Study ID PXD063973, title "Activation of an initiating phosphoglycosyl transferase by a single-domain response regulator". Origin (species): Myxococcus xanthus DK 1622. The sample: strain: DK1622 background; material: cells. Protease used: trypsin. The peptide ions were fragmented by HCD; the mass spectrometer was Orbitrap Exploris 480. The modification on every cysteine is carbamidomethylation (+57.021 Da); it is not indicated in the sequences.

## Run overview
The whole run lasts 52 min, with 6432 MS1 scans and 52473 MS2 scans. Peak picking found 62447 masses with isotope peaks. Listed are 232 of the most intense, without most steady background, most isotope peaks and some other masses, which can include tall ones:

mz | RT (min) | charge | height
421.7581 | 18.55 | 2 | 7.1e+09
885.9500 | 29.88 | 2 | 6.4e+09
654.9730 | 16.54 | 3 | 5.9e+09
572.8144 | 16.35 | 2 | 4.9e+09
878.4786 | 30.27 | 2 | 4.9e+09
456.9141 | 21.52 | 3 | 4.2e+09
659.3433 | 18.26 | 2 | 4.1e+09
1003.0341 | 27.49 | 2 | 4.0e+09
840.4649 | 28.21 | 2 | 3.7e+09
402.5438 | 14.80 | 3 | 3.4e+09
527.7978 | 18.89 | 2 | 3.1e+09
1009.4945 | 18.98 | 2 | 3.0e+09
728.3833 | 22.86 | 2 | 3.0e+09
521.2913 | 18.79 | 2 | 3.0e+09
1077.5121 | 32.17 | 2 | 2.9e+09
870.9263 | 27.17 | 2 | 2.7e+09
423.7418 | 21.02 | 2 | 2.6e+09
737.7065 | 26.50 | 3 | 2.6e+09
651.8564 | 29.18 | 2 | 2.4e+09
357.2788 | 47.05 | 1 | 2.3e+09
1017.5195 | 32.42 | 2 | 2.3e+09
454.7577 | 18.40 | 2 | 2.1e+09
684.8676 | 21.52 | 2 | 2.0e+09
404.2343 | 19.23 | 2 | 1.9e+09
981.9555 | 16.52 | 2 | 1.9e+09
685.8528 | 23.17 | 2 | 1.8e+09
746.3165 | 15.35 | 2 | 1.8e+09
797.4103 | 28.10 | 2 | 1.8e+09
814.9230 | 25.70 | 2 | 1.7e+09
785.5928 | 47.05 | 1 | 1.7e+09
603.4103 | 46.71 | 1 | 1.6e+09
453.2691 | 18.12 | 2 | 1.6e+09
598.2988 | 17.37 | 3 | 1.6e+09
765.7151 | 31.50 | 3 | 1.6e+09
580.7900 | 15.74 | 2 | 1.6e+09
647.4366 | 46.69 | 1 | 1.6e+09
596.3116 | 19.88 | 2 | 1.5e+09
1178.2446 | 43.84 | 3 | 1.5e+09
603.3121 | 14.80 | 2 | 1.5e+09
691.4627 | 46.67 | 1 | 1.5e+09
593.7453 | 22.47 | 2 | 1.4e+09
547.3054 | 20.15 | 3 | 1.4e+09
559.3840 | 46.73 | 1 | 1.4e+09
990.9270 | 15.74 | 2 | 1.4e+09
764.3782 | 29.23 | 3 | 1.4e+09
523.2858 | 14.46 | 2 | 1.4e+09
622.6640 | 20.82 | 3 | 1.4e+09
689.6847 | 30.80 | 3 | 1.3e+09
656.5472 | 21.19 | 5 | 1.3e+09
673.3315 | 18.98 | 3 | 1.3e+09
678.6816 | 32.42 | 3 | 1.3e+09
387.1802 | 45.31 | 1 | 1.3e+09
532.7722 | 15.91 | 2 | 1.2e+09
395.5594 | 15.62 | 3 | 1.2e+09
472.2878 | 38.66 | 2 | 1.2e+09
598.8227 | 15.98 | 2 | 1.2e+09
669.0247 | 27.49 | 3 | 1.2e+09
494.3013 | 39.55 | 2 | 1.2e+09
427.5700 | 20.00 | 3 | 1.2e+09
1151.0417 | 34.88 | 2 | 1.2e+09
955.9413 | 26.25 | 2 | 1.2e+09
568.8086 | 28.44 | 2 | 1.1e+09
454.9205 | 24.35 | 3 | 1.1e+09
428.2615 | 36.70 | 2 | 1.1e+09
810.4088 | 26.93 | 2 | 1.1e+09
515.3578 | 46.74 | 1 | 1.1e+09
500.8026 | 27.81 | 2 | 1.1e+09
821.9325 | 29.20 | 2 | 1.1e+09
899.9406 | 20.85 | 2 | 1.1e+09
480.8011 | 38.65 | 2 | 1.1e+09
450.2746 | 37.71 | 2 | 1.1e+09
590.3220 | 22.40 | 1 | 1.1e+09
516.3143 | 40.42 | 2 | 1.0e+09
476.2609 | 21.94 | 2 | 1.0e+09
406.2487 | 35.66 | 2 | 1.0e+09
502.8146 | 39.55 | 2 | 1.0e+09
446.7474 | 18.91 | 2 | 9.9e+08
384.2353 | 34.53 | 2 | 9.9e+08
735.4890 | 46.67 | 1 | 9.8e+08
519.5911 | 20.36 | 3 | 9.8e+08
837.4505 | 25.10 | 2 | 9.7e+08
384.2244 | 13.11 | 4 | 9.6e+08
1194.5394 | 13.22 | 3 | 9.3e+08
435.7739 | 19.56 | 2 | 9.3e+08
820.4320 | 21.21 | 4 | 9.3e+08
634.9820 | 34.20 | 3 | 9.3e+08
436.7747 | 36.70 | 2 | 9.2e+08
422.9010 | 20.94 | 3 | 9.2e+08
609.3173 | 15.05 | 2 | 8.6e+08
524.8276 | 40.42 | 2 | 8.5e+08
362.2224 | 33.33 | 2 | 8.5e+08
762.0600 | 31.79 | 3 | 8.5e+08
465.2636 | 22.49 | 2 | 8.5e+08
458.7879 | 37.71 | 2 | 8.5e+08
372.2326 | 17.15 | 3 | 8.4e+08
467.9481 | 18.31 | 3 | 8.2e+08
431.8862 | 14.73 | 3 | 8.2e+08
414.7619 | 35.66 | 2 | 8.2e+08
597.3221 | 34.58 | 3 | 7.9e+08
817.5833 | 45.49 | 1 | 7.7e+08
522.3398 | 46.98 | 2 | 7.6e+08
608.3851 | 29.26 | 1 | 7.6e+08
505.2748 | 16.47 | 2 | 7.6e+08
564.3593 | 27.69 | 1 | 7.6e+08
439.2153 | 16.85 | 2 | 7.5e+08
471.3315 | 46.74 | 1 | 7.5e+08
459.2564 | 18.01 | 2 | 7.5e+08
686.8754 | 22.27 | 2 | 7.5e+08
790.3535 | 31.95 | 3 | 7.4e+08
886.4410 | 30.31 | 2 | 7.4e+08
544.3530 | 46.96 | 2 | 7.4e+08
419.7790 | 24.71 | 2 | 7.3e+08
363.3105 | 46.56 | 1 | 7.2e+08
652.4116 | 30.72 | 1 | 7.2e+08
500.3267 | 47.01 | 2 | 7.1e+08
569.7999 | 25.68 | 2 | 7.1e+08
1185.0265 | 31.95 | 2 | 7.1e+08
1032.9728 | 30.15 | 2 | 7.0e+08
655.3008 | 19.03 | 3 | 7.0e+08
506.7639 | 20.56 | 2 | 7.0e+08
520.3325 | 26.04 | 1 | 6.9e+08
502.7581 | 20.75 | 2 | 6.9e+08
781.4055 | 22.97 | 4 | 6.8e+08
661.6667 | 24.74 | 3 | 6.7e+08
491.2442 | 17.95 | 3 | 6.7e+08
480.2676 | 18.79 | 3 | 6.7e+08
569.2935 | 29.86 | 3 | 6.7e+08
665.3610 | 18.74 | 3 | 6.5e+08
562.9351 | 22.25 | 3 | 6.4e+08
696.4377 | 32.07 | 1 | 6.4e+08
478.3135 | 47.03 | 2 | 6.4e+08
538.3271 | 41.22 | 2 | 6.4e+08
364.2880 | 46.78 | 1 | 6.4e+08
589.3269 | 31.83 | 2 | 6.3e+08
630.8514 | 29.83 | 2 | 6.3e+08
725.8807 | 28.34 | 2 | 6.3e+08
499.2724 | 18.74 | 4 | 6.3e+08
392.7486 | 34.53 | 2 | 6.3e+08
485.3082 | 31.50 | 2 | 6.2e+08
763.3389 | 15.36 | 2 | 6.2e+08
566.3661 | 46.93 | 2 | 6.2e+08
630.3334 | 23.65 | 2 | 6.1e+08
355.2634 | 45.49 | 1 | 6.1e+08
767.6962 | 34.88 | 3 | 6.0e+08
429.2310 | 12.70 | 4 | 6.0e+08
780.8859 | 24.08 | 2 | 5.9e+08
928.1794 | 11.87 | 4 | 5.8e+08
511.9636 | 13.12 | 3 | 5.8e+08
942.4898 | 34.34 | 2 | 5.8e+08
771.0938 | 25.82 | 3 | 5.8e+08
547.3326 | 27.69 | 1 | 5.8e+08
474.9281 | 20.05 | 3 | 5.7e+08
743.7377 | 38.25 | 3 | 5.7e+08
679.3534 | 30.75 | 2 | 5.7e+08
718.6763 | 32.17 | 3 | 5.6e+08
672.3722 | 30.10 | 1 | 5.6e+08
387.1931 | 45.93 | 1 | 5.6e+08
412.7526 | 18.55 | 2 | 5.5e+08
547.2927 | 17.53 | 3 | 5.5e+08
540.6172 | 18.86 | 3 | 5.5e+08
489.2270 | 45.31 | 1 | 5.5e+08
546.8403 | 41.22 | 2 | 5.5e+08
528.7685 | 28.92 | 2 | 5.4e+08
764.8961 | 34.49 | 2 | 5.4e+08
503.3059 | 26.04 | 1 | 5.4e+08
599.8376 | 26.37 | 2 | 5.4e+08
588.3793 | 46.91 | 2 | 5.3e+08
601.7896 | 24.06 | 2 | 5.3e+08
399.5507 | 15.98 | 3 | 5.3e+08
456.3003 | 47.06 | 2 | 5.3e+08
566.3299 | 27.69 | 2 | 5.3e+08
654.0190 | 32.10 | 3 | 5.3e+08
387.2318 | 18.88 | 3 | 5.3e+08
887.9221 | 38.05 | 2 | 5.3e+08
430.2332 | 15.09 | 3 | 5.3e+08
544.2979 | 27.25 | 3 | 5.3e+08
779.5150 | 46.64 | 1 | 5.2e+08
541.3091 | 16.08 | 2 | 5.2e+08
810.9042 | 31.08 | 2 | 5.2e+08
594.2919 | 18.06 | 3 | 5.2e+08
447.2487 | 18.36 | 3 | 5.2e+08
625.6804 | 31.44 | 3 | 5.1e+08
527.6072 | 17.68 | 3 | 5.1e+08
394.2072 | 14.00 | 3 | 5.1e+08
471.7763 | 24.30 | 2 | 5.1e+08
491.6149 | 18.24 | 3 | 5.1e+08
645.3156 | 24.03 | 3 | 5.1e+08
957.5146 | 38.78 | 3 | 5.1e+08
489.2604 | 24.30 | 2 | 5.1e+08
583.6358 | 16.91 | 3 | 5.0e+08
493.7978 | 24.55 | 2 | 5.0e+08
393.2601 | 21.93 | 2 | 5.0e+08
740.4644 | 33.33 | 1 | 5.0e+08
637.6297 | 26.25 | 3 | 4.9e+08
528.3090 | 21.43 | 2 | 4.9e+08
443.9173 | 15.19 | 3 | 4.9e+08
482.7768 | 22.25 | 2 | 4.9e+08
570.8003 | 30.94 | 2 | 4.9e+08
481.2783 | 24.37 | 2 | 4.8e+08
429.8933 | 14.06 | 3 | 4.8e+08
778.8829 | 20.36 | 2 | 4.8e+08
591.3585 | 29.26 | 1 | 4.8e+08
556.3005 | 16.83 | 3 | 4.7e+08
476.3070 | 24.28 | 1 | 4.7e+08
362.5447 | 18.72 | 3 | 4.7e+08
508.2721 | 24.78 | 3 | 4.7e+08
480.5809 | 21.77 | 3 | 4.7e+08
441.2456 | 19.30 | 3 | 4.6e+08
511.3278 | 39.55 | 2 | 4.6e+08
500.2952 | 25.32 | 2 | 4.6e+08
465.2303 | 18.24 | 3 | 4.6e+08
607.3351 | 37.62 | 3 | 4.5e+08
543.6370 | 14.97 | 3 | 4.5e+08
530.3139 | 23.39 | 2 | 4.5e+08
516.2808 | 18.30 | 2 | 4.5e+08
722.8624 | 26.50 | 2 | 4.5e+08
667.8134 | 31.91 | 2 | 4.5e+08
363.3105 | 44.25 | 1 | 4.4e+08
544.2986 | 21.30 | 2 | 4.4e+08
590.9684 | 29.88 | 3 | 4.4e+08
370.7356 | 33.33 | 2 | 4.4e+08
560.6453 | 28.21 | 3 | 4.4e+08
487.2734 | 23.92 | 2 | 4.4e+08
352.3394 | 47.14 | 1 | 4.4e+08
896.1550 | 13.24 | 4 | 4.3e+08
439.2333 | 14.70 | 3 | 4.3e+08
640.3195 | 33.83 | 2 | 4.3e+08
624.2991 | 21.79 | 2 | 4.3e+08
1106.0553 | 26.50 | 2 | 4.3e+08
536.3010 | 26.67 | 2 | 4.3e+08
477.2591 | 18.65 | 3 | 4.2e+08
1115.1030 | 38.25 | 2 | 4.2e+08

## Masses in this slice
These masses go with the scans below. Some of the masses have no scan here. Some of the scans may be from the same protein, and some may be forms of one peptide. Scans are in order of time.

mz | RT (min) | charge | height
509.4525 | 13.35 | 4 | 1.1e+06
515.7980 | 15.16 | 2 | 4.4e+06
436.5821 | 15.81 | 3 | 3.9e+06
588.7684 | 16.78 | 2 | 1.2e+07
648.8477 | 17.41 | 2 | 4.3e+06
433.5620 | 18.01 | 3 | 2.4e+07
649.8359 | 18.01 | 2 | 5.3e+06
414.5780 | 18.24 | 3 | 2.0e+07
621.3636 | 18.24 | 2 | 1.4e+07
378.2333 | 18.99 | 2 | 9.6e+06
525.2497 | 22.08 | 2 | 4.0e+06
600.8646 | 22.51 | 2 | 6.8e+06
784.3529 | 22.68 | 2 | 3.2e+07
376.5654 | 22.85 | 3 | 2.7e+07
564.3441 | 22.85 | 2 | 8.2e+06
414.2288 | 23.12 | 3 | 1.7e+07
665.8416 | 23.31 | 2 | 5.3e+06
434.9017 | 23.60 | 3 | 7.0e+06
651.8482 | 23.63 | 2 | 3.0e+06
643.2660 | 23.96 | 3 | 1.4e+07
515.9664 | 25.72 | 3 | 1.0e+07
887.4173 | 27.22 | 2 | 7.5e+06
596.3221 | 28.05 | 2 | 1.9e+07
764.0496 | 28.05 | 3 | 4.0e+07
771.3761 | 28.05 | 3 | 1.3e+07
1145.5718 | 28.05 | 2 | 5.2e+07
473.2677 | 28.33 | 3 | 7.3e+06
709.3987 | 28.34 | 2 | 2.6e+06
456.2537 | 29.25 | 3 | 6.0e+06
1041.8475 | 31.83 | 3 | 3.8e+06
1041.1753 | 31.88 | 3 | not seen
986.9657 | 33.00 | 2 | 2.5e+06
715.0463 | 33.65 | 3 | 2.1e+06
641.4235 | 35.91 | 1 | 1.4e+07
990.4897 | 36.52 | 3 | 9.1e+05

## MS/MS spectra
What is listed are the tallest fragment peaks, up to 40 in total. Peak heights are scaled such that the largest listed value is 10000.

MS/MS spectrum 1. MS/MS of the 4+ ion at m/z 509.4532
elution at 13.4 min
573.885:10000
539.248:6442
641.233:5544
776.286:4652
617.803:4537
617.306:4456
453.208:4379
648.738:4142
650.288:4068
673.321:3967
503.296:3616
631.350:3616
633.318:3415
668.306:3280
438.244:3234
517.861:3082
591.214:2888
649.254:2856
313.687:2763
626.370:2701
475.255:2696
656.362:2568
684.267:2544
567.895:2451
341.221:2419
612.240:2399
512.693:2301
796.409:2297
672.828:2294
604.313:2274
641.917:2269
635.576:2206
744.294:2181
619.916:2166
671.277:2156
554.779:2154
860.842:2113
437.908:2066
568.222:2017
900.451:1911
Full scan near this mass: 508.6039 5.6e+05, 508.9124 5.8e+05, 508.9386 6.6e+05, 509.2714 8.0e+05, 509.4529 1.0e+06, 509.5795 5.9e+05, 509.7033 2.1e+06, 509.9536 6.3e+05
Likeliest peptide: unidentified

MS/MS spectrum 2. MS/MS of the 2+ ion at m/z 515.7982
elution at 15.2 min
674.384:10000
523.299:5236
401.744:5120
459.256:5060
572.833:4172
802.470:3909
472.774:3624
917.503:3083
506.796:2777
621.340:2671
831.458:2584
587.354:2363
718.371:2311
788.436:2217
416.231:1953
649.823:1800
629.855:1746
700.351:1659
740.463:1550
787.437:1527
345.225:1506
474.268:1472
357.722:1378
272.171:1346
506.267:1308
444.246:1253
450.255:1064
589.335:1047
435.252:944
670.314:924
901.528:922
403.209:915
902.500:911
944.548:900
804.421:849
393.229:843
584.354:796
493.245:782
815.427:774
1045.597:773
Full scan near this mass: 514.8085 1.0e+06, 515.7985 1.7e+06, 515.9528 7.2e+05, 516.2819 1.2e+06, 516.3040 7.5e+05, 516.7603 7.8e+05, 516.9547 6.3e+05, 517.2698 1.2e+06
Likeliest peptide: IDKSLEGLR (weak, 50%); IDKSIEGLR (weak, 50%)
Source protein: Ribosome-recycling factor (frr, Q1D1I2)
Fragment assignments (first sequence): 345.23 -> y3, 393.23 -> y7-17(2+), 401.74 -> y7(2+), 444.25 -> b4, 450.26 -> y8-18(2+), 459.26 -> y8(2+), 474.27 -> y4, 506.80 -> p-18(2+), 587.35 -> y5, 674.38 -> y6, 802.47 -> y7, 917.50 -> y8

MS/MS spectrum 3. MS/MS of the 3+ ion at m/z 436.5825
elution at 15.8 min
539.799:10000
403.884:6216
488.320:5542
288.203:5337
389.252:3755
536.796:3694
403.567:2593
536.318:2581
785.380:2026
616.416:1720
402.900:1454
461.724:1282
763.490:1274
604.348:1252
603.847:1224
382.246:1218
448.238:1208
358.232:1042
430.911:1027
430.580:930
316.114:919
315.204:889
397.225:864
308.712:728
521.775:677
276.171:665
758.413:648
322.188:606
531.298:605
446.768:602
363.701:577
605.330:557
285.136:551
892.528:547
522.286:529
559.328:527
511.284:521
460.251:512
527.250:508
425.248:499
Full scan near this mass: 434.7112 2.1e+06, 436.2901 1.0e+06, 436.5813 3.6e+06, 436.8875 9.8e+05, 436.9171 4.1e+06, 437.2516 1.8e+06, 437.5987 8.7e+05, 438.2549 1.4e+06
Likeliest peptide: TKGEEFKVTIR (very strong, 99%)
Source protein: Ribosome-recycling factor (frr, Q1D1I2)
Fragment assignments: 276.17 -> int. FK, 288.20 -> y2, 308.71 -> y5(2+), 316.11 -> int. GEE, 382.25 -> y6(2+), 389.25 -> y3, 402.90 -> y10(3+), 430.58 -> p-18(3+), 430.91 -> p-17(3+), 446.77 -> y7(2+), 460.25 -> b8(2+), 488.32 -> y4, 511.28 -> y8(2+), 527.25 -> b5-18, 539.80 -> y9(2+), 603.85 -> y10(2+), 604.35 -> y10(2+) isotope, 616.42 -> y5, 763.49 -> y6, 892.53 -> y7

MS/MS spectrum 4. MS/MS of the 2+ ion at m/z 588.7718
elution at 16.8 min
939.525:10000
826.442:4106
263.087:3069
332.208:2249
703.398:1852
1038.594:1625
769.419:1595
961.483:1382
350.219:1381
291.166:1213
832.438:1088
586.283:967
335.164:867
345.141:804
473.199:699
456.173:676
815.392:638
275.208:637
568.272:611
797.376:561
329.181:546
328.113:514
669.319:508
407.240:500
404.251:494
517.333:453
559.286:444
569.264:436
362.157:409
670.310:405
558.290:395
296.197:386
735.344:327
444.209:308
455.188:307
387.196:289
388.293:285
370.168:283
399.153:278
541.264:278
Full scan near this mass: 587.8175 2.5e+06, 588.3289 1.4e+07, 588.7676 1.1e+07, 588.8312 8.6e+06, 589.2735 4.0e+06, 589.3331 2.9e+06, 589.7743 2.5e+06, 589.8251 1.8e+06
Likeliest peptide: QTDAGITQVDE (very strong, 99%)
Source protein: Ribosome-recycling factor (frr, Q1D1I2)
Fragment assignments: 263.09 -> y2, 328.11 -> b3-17, 329.18 -> int. TQV, 345.14 -> b3, 362.16 -> y3, 399.15 -> b4-17, 444.21 -> int. TQVD, 455.19 -> b5-18, 456.17 -> b5-17, 473.20 -> b5, 558.29 -> a6, 568.27 -> b6-18, 586.28 -> b6, 669.32 -> b7-18, 670.31 -> b7-17, 797.38 -> b8-18, 815.39 -> b8

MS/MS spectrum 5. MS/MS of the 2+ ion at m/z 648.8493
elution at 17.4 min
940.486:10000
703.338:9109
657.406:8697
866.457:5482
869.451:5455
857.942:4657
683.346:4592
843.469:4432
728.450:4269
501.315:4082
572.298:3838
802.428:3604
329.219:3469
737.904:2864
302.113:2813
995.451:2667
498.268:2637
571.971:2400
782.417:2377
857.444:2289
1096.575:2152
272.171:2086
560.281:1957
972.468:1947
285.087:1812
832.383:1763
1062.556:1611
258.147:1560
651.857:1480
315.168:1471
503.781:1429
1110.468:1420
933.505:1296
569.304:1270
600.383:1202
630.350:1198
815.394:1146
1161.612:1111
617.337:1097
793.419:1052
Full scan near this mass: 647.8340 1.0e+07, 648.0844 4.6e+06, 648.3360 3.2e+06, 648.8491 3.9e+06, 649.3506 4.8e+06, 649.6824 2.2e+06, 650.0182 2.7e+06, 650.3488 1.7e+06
Likeliest peptide: LSGVASVNAPEPR (very strong, 99%)
Source protein: Ribosome-recycling factor (frr, Q1D1I2)
Fragment assignments: 258.15 -> b3, 272.17 -> y2, 315.17 -> int. SGVA, 498.27 -> y4, 569.30 -> y5, 683.35 -> y6, 782.42 -> y7, 869.45 -> y8, 940.49 -> y9, 1096.58 -> y11

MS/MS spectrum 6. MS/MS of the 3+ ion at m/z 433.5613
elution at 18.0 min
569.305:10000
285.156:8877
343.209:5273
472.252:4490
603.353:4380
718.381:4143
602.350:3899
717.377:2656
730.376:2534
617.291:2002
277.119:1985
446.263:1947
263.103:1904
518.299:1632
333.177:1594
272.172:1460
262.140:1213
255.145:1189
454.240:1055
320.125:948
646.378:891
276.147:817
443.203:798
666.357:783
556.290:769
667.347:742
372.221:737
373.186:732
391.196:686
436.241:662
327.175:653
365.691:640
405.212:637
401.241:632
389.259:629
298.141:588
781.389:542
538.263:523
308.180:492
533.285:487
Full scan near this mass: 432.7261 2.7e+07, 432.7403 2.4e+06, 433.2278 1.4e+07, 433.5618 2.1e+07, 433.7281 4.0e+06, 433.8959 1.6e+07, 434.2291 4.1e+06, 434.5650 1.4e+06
Likeliest peptide: LKFEPDPEAPR (very strong, 99%)
Source protein: DNA-binding response regulator (MXAN_1349, Q1DCL7)
Fragment assignments: 255.15 -> y2-17, 272.17 -> y2, 276.15 -> y5-18(2+), 277.12 -> int. FE, 285.16 -> y5(2+), 298.14 -> int. PEA, 308.18 -> b5(2+), 343.21 -> y3, 365.69 -> b6(2+), 389.26 -> b3, 391.20 -> y7(2+), 405.21 -> b7-18(2+), 454.24 -> y4-18, 472.25 -> y4, 518.30 -> b4, 569.31 -> y5, 730.38 -> b6, 781.39 -> y7

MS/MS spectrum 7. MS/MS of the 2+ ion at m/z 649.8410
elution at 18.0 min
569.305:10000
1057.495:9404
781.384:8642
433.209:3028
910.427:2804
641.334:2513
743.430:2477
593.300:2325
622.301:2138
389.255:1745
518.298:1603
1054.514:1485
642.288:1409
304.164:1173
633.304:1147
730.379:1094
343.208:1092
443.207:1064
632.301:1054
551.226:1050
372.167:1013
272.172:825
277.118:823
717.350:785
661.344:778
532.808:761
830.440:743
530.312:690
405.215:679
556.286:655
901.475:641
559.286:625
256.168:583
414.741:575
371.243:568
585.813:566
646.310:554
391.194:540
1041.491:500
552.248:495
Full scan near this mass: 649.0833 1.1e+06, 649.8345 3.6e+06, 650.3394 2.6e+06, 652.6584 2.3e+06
The same neutral mass as scan 6, in a different charge state and at about the same time. Recurring here: that scan's b3, b4, b6, y2, y3, y5, y7 and y7(2+).
Likeliest peptide: LKFEPDPEAPR (very strong, 99%)
Source protein: DNA-binding response regulator (MXAN_1349, Q1DCL7)
Fragment assignments: 272.17 -> y2, 277.12 -> int. FE, 343.21 -> y3, 371.24 -> b3-18, 389.26 -> b3, 391.19 -> y7(2+), 405.22 -> b7-18(2+), 518.30 -> b4, 569.31 -> y5, 593.30 -> y10(2+), 641.33 -> p-17(2+), 730.38 -> b6, 781.38 -> y7, 910.43 -> y8, 1057.50 -> y9

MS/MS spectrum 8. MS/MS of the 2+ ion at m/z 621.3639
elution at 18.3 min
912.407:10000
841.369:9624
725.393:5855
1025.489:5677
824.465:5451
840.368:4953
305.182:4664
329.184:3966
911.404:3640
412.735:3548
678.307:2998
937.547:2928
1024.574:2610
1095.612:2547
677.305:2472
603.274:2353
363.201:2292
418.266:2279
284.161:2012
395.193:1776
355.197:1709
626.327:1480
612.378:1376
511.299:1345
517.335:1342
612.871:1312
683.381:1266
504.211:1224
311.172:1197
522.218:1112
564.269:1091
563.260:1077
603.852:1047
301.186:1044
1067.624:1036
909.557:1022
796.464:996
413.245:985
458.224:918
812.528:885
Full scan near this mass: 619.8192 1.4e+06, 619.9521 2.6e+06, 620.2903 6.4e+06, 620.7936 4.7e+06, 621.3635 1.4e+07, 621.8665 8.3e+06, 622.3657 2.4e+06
Likeliest peptide: GRDTPVVVLSAK (very strong, 99%)
Source protein: DNA-binding response regulator (MXAN_1349, Q1DCL7)
Fragment assignments: 305.18 -> y3, 363.20 -> b7(2+), 412.74 -> b8(2+), 418.27 -> y4, 517.34 -> y5, 626.33 -> b6, 725.39 -> b7, 796.46 -> a8, 812.53 -> y8, 824.47 -> b8, 909.56 -> a9, 937.55 -> b9, 1024.57 -> b10, 1067.62 -> a11, 1095.61 -> b11
Likely interfering peptide: TNLAYNCLDR, 2+, precursor 620.29. Ions: 329.18 -> b3, 563.26 -> y4, 677.31 -> y5, 840.37 -> y6, 911.40 -> y7

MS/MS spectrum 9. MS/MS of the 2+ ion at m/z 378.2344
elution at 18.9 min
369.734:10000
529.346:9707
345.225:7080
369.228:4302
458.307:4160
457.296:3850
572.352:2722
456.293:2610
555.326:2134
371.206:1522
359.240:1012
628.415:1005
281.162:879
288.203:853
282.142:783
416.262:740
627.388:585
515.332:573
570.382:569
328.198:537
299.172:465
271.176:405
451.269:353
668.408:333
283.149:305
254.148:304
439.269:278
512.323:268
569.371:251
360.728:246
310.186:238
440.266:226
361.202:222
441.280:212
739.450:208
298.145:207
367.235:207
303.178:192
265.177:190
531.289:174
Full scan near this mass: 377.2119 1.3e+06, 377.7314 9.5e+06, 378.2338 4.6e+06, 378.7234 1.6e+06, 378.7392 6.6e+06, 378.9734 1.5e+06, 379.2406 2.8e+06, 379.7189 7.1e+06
Likeliest peptide: no peptide assigned

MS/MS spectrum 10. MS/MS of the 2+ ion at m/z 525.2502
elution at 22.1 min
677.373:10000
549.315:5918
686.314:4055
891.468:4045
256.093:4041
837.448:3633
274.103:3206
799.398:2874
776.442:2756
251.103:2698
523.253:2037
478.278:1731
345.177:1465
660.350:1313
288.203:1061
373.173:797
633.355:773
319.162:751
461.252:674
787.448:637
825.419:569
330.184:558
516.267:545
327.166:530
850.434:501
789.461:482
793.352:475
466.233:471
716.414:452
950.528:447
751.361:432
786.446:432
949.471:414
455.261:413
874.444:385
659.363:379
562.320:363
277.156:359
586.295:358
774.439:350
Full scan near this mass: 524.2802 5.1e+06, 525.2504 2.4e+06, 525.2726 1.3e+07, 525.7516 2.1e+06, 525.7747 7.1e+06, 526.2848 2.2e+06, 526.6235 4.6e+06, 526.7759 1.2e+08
Likeliest peptide: SYIYGFDGK (very strong, 99%)
Source protein: Uncharacterized protein (MXAN_0027, Q1DGB3)
Fragment assignments: 251.10 -> b2, 319.16 -> y3, 466.23 -> y4, 523.25 -> y5, 686.31 -> y6, 799.40 -> y7

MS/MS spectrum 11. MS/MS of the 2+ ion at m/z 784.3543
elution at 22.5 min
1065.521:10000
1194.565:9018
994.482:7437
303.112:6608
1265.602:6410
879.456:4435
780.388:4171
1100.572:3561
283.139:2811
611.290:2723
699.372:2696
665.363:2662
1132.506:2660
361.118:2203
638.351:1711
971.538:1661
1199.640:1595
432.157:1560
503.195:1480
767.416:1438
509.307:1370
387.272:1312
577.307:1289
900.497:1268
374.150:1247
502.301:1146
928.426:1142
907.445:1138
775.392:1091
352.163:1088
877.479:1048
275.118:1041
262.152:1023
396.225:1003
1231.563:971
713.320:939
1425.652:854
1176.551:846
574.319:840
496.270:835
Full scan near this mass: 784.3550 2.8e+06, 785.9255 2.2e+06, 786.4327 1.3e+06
Likeliest peptide: AACAEADVDYDLVR (very strong, 99%)
Source protein: DUF58 domain-containing protein (MXAN_6611, Q1CXZ4)
Fragment assignments: 275.12 -> a3, 303.11 -> b3, 361.12 -> int. CAE, 374.15 -> b4, 387.27 -> y3, 432.16 -> int. ACAE, 502.30 -> y4, 503.20 -> b5, 665.36 -> y5, 713.32 -> y12(2+), 780.39 -> y6, 879.46 -> y7, 994.48 -> y8, 1065.52 -> y9, 1176.55 -> y10-18, 1194.57 -> y10, 1265.60 -> y11

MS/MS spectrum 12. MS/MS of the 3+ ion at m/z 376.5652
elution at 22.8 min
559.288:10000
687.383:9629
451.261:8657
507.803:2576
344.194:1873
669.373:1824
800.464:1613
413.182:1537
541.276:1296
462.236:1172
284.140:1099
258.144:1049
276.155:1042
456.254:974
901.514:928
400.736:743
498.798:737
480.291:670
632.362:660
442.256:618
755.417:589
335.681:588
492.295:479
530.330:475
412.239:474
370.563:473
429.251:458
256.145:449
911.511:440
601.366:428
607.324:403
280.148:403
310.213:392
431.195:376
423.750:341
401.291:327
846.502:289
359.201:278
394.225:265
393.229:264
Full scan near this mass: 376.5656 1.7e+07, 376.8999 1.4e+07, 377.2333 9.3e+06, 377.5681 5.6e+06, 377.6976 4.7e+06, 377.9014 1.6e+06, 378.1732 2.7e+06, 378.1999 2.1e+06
Likeliest peptide: LITIKPWEK (very strong, 99%)
Source protein: Ribosome-recycling factor (frr, Q1D1I2)
Fragment assignments: 256.15 -> int. PW-28, 258.14 -> y2-18, 276.16 -> y2, 280.15 -> y4(2+), 284.14 -> int. PW, 310.21 -> b3-18, 335.68 -> y5-17(2+), 344.19 -> y5(2+), 370.56 -> p-18(3+), 400.74 -> y6(2+), 413.18 -> int. PWE, 442.26 -> y7-18(2+), 451.26 -> y7(2+), 462.24 -> y3, 498.80 -> y8-18(2+), 507.80 -> y8(2+), 541.28 -> y4-18, 559.29 -> y4, 669.37 -> y5-18, 687.38 -> y5, 800.46 -> y6, 901.51 -> y7

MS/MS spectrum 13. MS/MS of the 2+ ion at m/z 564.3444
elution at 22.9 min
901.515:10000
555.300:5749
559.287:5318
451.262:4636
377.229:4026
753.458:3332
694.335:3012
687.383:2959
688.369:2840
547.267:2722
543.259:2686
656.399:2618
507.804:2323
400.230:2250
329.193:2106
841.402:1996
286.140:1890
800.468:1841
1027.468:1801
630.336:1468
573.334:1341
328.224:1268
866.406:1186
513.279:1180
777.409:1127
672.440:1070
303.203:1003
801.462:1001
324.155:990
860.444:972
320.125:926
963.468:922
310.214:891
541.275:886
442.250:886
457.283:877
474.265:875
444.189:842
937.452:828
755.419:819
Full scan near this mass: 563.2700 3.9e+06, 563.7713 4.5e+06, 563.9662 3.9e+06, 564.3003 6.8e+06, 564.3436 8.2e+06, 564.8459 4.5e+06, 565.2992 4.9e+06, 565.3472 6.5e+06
Same neutral mass as scan 12, in a different charge state and at about the same time. Shared peaks include that scan's y4, y5, y6, y7, y7(2+) and y8(2+).
Likeliest peptide: LITIKPWEK (very strong, 99%)
Source protein: Ribosome-recycling factor (frr, Q1D1I2)
Fragment assignments: 310.21 -> b3-18, 328.22 -> b3, 451.26 -> y7(2+), 507.80 -> y8(2+), 541.28 -> y4-18, 559.29 -> y4, 687.38 -> y5, 800.47 -> y6, 901.52 -> y7
Likely interfering peptide: VPAQM(ox)PPEAPPELVAK, 3+, precursor 563.97. Ions: 543.26 -> b5, 656.40 -> y6, 866.41 -> b8, 937.45 -> b9

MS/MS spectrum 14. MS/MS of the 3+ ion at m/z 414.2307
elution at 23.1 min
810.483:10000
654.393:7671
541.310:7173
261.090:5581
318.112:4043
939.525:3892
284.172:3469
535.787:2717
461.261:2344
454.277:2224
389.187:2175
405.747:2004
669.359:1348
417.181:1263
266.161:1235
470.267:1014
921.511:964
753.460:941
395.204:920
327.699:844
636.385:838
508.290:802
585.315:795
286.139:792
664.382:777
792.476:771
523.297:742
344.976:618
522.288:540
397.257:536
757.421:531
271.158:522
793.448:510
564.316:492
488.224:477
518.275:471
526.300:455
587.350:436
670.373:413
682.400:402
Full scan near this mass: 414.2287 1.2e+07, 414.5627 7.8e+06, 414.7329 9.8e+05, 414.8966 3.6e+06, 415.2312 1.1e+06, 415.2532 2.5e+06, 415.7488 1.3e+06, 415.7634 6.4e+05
Likeliest peptide: AVMEGVLSGLHK (very strong, 99%)
Source protein: DUF58 domain-containing protein (MXAN_6611, Q1CXZ4)
Fragment assignments: 261.09 -> int. ME, 266.16 -> y2-18, 271.16 -> y5(2+), 284.17 -> y2, 286.14 -> int. EGV, 318.11 -> int. MEG, 327.70 -> y6(2+), 395.20 -> int. SGLH, 397.26 -> y3, 405.75 -> y8(2+), 417.18 -> int. VMEG, 454.28 -> y4, 461.26 -> y9-18(2+), 470.27 -> y9(2+), 523.30 -> y5-18, 535.79 -> y10(2+), 541.31 -> y5, 636.39 -> y6-18, 654.39 -> y6, 753.46 -> y7, 792.48 -> y8-18, 810.48 -> y8, 921.51 -> y9-18, 939.53 -> y9

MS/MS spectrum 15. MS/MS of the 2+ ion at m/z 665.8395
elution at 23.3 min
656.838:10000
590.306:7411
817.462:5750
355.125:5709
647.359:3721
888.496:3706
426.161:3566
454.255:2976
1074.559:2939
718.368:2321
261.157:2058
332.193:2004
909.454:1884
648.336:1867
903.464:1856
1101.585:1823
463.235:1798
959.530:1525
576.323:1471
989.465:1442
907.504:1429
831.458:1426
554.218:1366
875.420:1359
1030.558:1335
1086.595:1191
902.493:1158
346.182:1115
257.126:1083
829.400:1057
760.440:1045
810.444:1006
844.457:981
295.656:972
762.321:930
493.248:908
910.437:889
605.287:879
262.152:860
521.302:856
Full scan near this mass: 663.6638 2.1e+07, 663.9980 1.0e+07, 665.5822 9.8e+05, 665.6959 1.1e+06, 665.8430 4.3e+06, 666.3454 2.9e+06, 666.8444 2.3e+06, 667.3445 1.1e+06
Likeliest peptide: QQDAAGLALMAGGK (very strong, 99%)
Source protein: DUF58 domain-containing protein (MXAN_6611, Q1CXZ4)
Fragment assignments: 257.13 -> b2, 261.16 -> y3, 332.19 -> y4, 355.13 -> b3-17, 426.16 -> b4-17, 463.24 -> y5, 554.22 -> b6-17, 576.32 -> y6, 647.36 -> y7, 656.84 -> p-18(2+), 760.44 -> y8, 817.46 -> y9, 888.50 -> y10, 959.53 -> y11, 1074.56 -> y12

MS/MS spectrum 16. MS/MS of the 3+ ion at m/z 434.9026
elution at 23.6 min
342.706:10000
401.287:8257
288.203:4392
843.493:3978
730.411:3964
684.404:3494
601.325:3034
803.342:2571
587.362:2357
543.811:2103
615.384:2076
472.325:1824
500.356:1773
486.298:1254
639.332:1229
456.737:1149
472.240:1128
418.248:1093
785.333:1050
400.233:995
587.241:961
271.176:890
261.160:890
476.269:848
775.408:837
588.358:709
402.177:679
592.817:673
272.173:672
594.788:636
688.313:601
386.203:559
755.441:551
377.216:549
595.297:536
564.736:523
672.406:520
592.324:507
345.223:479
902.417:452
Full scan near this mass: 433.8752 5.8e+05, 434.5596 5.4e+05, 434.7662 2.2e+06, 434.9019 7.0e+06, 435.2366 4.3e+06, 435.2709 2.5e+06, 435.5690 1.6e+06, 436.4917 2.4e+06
Likeliest peptide: TDDKLDDVLLR (very strong, 99%)
Source protein: DUF58 domain-containing protein (MXAN_6611, Q1CXZ4)
Fragment assignments: 271.18 -> y2-17, 288.20 -> y2, 401.29 -> y3, 402.18 -> b7(2+), 472.24 -> int. DDKL, 486.30 -> y8(2+), 500.36 -> y4, 543.81 -> y9(2+), 592.32 -> y10-18(2+), 592.82 -> y10-17(2+), 601.33 -> y10(2+), 615.38 -> y5, 688.31 -> b6, 730.41 -> y6, 785.33 -> b7-18, 803.34 -> b7, 843.49 -> y7, 902.42 -> b8

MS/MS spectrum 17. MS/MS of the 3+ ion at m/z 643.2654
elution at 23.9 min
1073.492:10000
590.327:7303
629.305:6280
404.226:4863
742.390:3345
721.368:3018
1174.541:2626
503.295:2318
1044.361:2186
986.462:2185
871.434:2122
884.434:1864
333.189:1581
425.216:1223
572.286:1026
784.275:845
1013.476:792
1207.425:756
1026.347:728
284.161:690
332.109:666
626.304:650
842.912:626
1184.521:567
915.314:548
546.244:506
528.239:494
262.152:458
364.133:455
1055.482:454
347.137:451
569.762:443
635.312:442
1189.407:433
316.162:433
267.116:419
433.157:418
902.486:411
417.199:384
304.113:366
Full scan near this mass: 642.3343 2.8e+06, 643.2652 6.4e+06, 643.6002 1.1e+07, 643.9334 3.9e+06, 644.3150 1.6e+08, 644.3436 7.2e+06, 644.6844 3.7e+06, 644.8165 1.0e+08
Likeliest peptide: unidentified

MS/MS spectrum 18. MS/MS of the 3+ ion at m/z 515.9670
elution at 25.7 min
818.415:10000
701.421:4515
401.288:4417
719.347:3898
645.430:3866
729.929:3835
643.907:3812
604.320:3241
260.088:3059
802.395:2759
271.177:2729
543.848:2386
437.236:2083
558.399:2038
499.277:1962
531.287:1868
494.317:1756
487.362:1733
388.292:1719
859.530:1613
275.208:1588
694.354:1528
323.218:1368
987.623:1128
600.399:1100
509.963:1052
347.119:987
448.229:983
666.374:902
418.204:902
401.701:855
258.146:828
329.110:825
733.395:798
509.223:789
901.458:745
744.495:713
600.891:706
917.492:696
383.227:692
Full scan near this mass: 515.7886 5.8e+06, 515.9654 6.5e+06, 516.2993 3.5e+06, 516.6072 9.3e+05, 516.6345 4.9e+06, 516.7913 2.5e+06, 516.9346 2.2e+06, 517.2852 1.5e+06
Likeliest peptide: SGDSIVKDVSAVLKK (very strong, 99%)
Source protein: DofB protein (dofB, Q1D4M7)
Fragment assignments: 258.15 -> int. VSA, 260.09 -> b3, 275.21 -> y2, 323.22 -> y6(2+), 329.11 -> b4-18, 347.12 -> b4, 388.29 -> y3, 401.70 -> b8(2+), 487.36 -> y4, 494.32 -> y9(2+), 509.96 -> p-18(3+), 543.85 -> y10(2+), 558.40 -> y5, 643.91 -> y12(2+), 645.43 -> y6, 701.42 -> y13(2+), 729.93 -> y14(2+), 744.50 -> y7, 802.40 -> b8, 859.53 -> y8, 901.46 -> b9, 987.62 -> y9
Likely interfering peptide: LVVDGVSWR, 2+, precursor 515.79. Ions: 448.23 -> y3, 604.32 -> y5, 719.35 -> y6, 818.42 -> y7

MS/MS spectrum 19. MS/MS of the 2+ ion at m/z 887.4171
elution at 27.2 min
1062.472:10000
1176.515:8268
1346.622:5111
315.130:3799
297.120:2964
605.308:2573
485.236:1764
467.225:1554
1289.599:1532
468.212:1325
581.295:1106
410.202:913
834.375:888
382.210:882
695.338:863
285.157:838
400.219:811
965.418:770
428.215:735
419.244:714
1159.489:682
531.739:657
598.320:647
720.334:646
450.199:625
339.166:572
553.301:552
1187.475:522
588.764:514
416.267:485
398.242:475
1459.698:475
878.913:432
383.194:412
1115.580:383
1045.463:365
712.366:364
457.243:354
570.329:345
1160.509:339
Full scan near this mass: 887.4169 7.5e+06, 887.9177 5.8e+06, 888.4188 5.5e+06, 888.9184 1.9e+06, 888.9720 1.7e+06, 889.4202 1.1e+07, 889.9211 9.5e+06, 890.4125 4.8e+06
Likeliest peptide: EANLGINPMNDGEMIR (very strong, 99%)
Source protein: Ribosome-recycling factor (frr, Q1D1I2)
Fragment assignments: 285.16 -> int. NLG, 297.12 -> b3-18, 315.13 -> b3, 382.21 -> int. GINP, 398.24 -> int. NLGI, 400.22 -> a4, 410.20 -> b4-18, 419.24 -> y3, 428.22 -> b4, 457.24 -> a5, 467.23 -> b5-18, 468.21 -> b5-17, 485.24 -> b5, 531.74 -> y9(2+), 570.33 -> a6, 581.30 -> b6-17, 588.76 -> y10(2+), 598.32 -> b6, 605.31 -> y5, 695.34 -> b7-17, 712.37 -> b7, 720.33 -> y6, 834.38 -> y7, 965.42 -> y8, 1062.47 -> y9, 1159.49 -> y10-17, 1176.52 -> y10, 1289.60 -> y11, 1346.62 -> y12, 1459.70 -> y13

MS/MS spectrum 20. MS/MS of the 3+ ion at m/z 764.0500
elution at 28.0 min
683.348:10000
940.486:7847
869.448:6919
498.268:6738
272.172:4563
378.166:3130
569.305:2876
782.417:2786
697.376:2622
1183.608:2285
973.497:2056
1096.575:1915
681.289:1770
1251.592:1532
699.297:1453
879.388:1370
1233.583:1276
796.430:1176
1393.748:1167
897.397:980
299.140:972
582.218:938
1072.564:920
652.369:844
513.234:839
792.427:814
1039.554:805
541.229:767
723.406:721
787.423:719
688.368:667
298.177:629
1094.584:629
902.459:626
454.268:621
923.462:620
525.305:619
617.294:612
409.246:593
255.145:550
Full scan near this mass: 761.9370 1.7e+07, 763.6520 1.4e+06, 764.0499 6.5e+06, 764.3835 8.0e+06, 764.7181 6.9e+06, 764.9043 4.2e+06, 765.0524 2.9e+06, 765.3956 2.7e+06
Relative to scan 5, the neutral mass is about 993.44 Da heavier. Shared peaks include scan 5's y2, y4, y5, y6, y7, y8, y9 and y11. Moved by the same mass: that scan's b3 to 1251.59 (b12 here).
Likeliest peptide: VDYYGTPTPLSGVASVNAPEPR (very strong, 99%)
Source protein: Ribosome-recycling factor (frr, Q1D1I2)
Fragment assignments: 255.15 -> y2-17, 272.17 -> y2, 298.18 -> int. PLS, 378.17 -> b3, 409.25 -> int. PTPL, 454.27 -> int. PLSGV, 498.27 -> y4, 513.23 -> a4, 525.31 -> int. PLSGVA, 541.23 -> b4, 569.31 -> y5, 681.29 -> b6-18, 683.35 -> y6, 688.37 -> y14-18(2+), 697.38 -> y14(2+), 699.30 -> b6, 782.42 -> y7, 787.42 -> y16-18(2+), 796.43 -> y16(2+), 869.45 -> y8, 879.39 -> b8-18, 897.40 -> b8, 923.46 -> y9-17, 940.49 -> y9, 1039.55 -> y10, 1096.58 -> y11, 1183.61 -> y12, 1233.58 -> b12-18, 1251.59 -> b12, 1393.75 -> y14

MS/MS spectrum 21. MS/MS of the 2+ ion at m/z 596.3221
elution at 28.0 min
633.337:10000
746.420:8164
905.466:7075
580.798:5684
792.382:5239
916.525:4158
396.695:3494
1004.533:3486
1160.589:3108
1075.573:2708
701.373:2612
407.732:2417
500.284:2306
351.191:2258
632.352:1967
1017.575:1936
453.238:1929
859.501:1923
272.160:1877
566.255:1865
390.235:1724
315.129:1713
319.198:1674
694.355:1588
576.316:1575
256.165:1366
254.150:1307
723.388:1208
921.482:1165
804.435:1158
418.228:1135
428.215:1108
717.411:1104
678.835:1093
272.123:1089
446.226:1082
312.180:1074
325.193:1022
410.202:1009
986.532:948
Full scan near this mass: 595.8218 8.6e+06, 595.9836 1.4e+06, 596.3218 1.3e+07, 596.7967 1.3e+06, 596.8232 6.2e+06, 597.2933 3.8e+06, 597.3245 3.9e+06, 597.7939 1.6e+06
Likeliest peptide: SSTGLLGWATAK (very strong, 99%)
Source protein: Uncharacterized protein (MXAN_0027, Q1DGB3)
Fragment assignments: 254.15 -> int. TGL-18, 272.16 -> int. TGL, 315.13 -> b4-18, 319.20 -> y3, 390.24 -> y4, 418.23 -> a5, 428.22 -> b5-18, 446.23 -> b5, 500.28 -> y10-18(2+), 576.32 -> y5, 633.34 -> y6, 746.42 -> y7, 859.50 -> y8, 916.53 -> y9, 1017.58 -> y10

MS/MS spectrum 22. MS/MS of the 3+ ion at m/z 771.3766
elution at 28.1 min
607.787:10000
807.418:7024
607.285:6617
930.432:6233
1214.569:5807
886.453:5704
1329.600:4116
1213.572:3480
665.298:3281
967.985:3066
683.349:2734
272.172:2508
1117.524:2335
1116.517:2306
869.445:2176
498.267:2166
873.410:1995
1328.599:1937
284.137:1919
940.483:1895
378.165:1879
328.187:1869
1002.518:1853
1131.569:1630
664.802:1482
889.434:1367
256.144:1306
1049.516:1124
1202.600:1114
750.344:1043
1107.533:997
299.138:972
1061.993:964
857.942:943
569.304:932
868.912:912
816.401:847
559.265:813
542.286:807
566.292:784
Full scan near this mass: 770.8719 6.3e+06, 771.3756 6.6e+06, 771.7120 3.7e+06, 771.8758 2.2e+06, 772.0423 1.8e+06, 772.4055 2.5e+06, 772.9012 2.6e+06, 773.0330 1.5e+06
Likeliest peptide: unassigned

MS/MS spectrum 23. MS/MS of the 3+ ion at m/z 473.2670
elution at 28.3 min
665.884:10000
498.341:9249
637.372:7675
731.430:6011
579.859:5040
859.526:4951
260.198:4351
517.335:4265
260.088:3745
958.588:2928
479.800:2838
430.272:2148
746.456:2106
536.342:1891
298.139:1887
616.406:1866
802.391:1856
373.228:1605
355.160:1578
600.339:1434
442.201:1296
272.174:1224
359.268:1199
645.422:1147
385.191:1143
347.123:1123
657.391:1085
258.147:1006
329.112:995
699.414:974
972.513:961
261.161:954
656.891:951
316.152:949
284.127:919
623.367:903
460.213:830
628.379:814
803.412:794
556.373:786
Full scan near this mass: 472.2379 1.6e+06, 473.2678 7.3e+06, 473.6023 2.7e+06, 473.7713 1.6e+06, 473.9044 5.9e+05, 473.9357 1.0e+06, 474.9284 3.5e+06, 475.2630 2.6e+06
Against scan 18, this peptide measures about 128.10 Da lighter. The peaks in common include scan 18's b3, b4 and b8. Moved by the same mass: scan 18's y3 to 260.20 (y2 here), y4 to 359.27 (y3 here), y6 to 517.34 (y5 here), y7 to 616.41 (y6 here), y8 to 731.43 (y7 here).
Likeliest peptide: SGDSIVKDVSAVLK (very strong, 99%)
Source protein: DofB protein (dofB, Q1D4M7)
Fragment assignments: 258.15 -> int. VSA, 260.09 -> b3, 260.20 -> y2, 298.14 -> int. DSI-18, 316.15 -> int. DSI, 329.11 -> b4-18, 347.12 -> b4, 359.27 -> y3, 430.27 -> y8(2+), 479.80 -> y9(2+), 517.34 -> y5, 536.34 -> y10(2+), 579.86 -> y11(2+), 616.41 -> y6, 637.37 -> y12(2+), 665.88 -> y13(2+), 731.43 -> y7, 802.39 -> b8, 859.53 -> y8, 958.59 -> y9

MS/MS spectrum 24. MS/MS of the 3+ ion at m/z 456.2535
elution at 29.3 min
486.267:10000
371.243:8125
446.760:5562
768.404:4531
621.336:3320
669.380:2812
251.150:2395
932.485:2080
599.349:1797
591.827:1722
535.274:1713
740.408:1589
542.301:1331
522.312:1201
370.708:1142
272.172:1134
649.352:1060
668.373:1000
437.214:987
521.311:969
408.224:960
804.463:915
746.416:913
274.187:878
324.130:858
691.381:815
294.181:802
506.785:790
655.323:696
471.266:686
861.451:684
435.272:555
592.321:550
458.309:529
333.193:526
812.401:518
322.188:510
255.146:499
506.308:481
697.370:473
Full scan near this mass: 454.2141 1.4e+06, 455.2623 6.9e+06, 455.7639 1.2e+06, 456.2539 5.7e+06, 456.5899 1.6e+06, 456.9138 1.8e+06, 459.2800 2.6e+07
Likeliest peptide: unknown

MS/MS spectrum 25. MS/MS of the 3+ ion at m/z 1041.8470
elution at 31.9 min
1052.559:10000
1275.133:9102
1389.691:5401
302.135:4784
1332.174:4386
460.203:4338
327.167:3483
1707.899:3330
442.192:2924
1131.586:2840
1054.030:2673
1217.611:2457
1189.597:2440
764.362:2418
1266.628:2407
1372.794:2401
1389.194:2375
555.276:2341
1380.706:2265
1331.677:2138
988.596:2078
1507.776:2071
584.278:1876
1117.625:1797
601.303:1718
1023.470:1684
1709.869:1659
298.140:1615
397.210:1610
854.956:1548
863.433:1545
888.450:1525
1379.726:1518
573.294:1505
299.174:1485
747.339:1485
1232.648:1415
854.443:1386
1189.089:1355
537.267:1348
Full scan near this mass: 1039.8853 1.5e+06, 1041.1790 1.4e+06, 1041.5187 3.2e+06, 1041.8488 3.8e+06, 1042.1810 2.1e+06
Likeliest peptide: SASVDLN(deam)GDGTPEAVSIQFDEPKNEFILK selected as M+2 (strong, 90%)
Source protein: Uncharacterized protein (MXAN_0027, Q1DGB3)
Fragment assignments: 298.14 -> int. PEA, 302.14 -> int. SVD, 327.17 -> b4-18, 397.21 -> int. PEAV, 442.19 -> b5-18, 460.20 -> b5, 555.28 -> b6-18, 573.29 -> b6, 854.44 -> y14(2+), 988.60 -> y8, 1052.56 -> y18(2+), 1117.63 -> y9, 1131.59 -> y20(2+), 1189.09 -> y21(2+), 1189.60 -> y21(2+) isotope, 1217.61 -> y22(2+), 1232.65 -> y10, 1266.63 -> y23-17(2+), 1275.13 -> y23(2+), 1331.68 -> y24(2+), 1332.17 -> y24(2+) isotope, 1379.73 -> y11, 1389.19 -> y25(2+), 1389.69 -> y25(2+) isotope, 1507.78 -> y12, 1707.90 -> y14

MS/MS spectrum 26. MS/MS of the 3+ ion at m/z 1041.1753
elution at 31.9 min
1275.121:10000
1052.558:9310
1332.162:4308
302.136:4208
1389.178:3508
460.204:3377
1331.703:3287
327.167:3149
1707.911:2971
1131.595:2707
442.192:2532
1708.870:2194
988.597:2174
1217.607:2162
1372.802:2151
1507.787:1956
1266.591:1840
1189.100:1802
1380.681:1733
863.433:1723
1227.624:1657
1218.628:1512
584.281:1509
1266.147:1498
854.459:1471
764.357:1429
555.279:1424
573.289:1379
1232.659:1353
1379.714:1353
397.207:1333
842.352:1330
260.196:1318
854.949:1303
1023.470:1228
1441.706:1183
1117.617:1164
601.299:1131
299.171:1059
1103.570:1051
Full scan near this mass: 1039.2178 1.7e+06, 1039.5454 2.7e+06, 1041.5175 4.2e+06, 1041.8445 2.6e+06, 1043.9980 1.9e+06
Likeliest peptide: SASVDLN(deam)GDGTPEAVSIQFDEPKNEFILK (very strong, 98%)
Source protein: Uncharacterized protein (MXAN_0027, Q1DGB3)
Fragment assignments: 260.20 -> y2, 302.14 -> int. SVD, 327.17 -> b4-18, 397.21 -> int. PEAV, 442.19 -> b5-18, 460.20 -> b5, 555.28 -> b6-18, 573.29 -> b6, 842.35 -> b9-18, 854.46 -> y14(2+), 988.60 -> y8, 1052.56 -> y18(2+), 1117.62 -> y9, 1131.60 -> y20(2+), 1189.10 -> y21(2+), 1217.61 -> y22(2+), 1232.66 -> y10, 1266.59 -> y23-17(2+), 1275.12 -> y23(2+), 1379.71 -> y11, 1380.68 -> y25-17(2+), 1389.18 -> y25(2+), 1507.79 -> y12, 1707.91 -> y14

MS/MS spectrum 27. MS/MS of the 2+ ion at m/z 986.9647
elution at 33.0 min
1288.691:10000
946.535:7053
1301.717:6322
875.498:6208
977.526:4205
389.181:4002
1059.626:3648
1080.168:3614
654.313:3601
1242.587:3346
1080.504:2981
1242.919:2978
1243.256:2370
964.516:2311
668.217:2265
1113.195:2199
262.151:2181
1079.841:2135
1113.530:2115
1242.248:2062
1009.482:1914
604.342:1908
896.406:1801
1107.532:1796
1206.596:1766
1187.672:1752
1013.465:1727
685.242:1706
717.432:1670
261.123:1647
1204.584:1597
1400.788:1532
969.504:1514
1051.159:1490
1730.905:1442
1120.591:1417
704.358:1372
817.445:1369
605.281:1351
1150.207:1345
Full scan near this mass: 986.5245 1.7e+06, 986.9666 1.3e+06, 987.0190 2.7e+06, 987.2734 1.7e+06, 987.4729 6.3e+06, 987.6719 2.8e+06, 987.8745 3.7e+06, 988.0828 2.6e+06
Likeliest peptide: GPGDDNEPAGVFIVDLDSR (strong, 90%)
Source protein: Uncharacterized protein (MXAN_0027, Q1DGB3)
Fragment assignments: 262.15 -> y2, 605.28 -> y5, 668.22 -> b7-17, 685.24 -> b7, 704.36 -> y6, 817.45 -> y7, 964.52 -> y8, 1120.59 -> y10, 1288.69 -> y12
Likely interfering peptide: QLTDNVNQLAGTLTSQLR, 2+, precursor 986.53. Ions: 604.34 -> y5, 875.50 -> y8, 946.54 -> y9, 1187.67 -> y11, 1301.72 -> y12, 1400.79 -> y13, 1730.91 -> y16

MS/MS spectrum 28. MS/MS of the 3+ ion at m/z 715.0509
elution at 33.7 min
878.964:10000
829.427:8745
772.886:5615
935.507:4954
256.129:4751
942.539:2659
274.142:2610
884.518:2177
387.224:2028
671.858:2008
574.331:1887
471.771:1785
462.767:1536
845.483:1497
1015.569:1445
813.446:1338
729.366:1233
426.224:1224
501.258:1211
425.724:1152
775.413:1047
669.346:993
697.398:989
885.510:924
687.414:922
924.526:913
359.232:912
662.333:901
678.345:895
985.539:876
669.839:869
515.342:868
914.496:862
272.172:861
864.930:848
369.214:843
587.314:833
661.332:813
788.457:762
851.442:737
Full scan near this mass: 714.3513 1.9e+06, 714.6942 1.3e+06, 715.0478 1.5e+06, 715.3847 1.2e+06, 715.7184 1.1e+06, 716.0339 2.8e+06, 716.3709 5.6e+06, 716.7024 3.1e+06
Likeliest peptide: SSVIVLSDLLDENQDALRR (strong, 90%)
Source protein: DUF58 domain-containing protein (MXAN_6611, Q1CXZ4)
Fragment assignments: 256.13 -> b3-18, 274.14 -> b3, 359.23 -> a4, 369.21 -> b4-18, 387.22 -> b4, 501.26 -> y8(2+), 515.34 -> y4, 671.86 -> y11(2+), 729.37 -> y12(2+), 772.89 -> y13(2+), 829.43 -> y14(2+), 878.96 -> y15(2+), 935.51 -> y16(2+)
Likely interfering peptide: QILSWYPSDNPGTLTNLAR, 3+, precursor 716.04. Ions: 574.33 -> y5, 687.41 -> y6, 845.48 -> y8, 942.54 -> y9

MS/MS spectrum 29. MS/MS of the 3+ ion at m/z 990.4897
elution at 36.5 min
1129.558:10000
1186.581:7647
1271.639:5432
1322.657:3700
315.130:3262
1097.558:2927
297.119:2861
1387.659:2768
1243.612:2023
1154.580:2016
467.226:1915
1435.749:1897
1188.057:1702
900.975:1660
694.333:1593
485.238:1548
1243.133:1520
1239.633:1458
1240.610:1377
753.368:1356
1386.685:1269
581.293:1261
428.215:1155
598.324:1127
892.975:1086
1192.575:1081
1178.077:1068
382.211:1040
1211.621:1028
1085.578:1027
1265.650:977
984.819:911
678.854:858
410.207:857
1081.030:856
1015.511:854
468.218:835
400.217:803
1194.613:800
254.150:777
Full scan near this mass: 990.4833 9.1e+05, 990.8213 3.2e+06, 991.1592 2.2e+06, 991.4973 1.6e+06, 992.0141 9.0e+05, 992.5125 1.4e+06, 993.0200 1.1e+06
Relative to scan 19, the neutral mass is about 1195.63 Da heavier. Shared peaks include scan 19's b3, b4, b5 and b6. Shifted by that mass, divided by the ion's charge: that scan's y9(2+) to 1129.56 (y19(2+) here), y10(2+) to 1186.58 (y20(2+) here).
Likeliest peptide: EANLGINPMNDGEM(ox)IRLPFPPLTEER (strong, 85%)
Source protein: Ribosome-recycling factor (frr, Q1D1I2)
Fragment assignments: 297.12 -> b3-18, 315.13 -> b3, 382.21 -> int. GINP, 410.21 -> b4-18, 428.22 -> b4, 467.23 -> b5-18, 468.22 -> b5-17, 485.24 -> b5, 581.29 -> b6-17, 598.32 -> b6, 900.98 -> y15(2+), 984.82 -> p-17(3+), 1015.51 -> y17(2+), 1081.03 -> y18(2+), 1085.58 -> y9, 1097.56 -> y19-64(2+), 1129.56 -> y19(2+), 1154.58 -> y20-64(2+), 1178.08 -> y20-17(2+), 1186.58 -> y20(2+), 1239.63 -> y22-64(2+), 1243.13 -> y21(2+), 1271.64 -> y22(2+)

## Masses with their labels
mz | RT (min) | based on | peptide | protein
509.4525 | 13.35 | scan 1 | not assigned | -
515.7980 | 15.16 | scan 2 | IDKSLEGLR (I or L uncertain) | frr
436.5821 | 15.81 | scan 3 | TKGEEFKVTIR | frr
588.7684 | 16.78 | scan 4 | QTDAGITQVDE | frr
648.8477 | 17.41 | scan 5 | LSGVASVNAPEPR | frr
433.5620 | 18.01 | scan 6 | LKFEPDPEAPR | DNA-binding response regulator (Q1DCL7)
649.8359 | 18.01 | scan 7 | LKFEPDPEAPR | DNA-binding response regulator (Q1DCL7)
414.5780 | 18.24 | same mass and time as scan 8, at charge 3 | GRDTPVVVLSAK | DNA-binding response regulator (Q1DCL7)
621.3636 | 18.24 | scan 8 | GRDTPVVVLSAK | DNA-binding response regulator (Q1DCL7)
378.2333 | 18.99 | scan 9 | not assigned | -
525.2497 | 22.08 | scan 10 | SYIYGFDGK | Uncharacterized protein (Q1DGB3)
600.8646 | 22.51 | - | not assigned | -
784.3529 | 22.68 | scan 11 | AACAEADVDYDLVR | DUF58 domain-containing protein (Q1CXZ4)
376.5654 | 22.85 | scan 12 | LITIKPWEK | frr
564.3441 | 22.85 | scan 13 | LITIKPWEK | frr
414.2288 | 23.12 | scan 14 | AVMEGVLSGLHK | DUF58 domain-containing protein (Q1CXZ4)
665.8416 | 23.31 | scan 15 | QQDAAGLALMAGGK | DUF58 domain-containing protein (Q1CXZ4)
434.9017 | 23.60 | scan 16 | TDDKLDDVLLR | DUF58 domain-containing protein (Q1CXZ4)
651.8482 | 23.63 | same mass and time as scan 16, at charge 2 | TDDKLDDVLLR | DUF58 domain-containing protein (Q1CXZ4)
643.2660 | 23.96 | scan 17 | not assigned | -
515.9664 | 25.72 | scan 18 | SGDSIVKDVSAVLKK | dofB
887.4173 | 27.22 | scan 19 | EANLGINPMNDGEMIR | frr
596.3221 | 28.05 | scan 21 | SSTGLLGWATAK | Uncharacterized protein (Q1DGB3)
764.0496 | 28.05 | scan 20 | VDYYGTPTPLSGVASVNAPEPR | frr
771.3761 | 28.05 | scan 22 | not assigned | -
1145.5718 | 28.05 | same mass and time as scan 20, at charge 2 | VDYYGTPTPLSGVASVNAPEPR | frr
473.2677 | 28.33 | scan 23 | SGDSIVKDVSAVLK | dofB
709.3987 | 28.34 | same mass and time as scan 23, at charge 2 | SGDSIVKDVSAVLK | dofB
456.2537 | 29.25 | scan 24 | not assigned | -
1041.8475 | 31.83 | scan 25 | SASVDLN(deam)GDGTPEAVSIQFDEPKNEFILK selected as M+2 | Uncharacterized protein (Q1DGB3)
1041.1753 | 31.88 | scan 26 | SASVDLN(deam)GDGTPEAVSIQFDEPKNEFILK | Uncharacterized protein (Q1DGB3)
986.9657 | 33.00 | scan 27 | GPGDDNEPAGVFIVDLDSR | Uncharacterized protein (Q1DGB3)
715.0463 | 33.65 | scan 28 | SSVIVLSDLLDENQDALRR | DUF58 domain-containing protein (Q1CXZ4)
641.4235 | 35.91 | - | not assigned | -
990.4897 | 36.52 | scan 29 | EANLGINPMNDGEM(ox)IRLPFPPLTEER | frr

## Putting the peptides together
- Scans 2, 3, 4, 5, 12, 13, 19, 20 and 29: 8 peptides of Ribosome-recycling factor (frr, Q1D1I2). These scans cover residues 13-21, 42-72, 84-109, 119-129 and 163-173 of its 185 residues.
- Scans 6, 7 and 8: 2 peptides of DNA-binding response regulator (MXAN_1349, Q1DCL7). These scans cover residues 75-86 and 208-218 of its 232 residues.
- Scans 10, 21, 25, 26 and 27: 4 peptides of Uncharacterized protein (MXAN_0027, Q1DGB3). These scans cover residues 86-114, 122-140, 159-167 and 273-284 of its 297 residues.
- Scans 11, 14, 15, 16 and 28: 5 peptides of DUF58 domain-containing protein (MXAN_6611, Q1CXZ4). These scans cover residues 20-31, 117-130, 176-194 and 259-283 of its 292 residues.
- Scans 18 and 23: 2 peptides of DofB protein (dofB, Q1D4M7). These scans cover residues 119-133 of its 149 residues.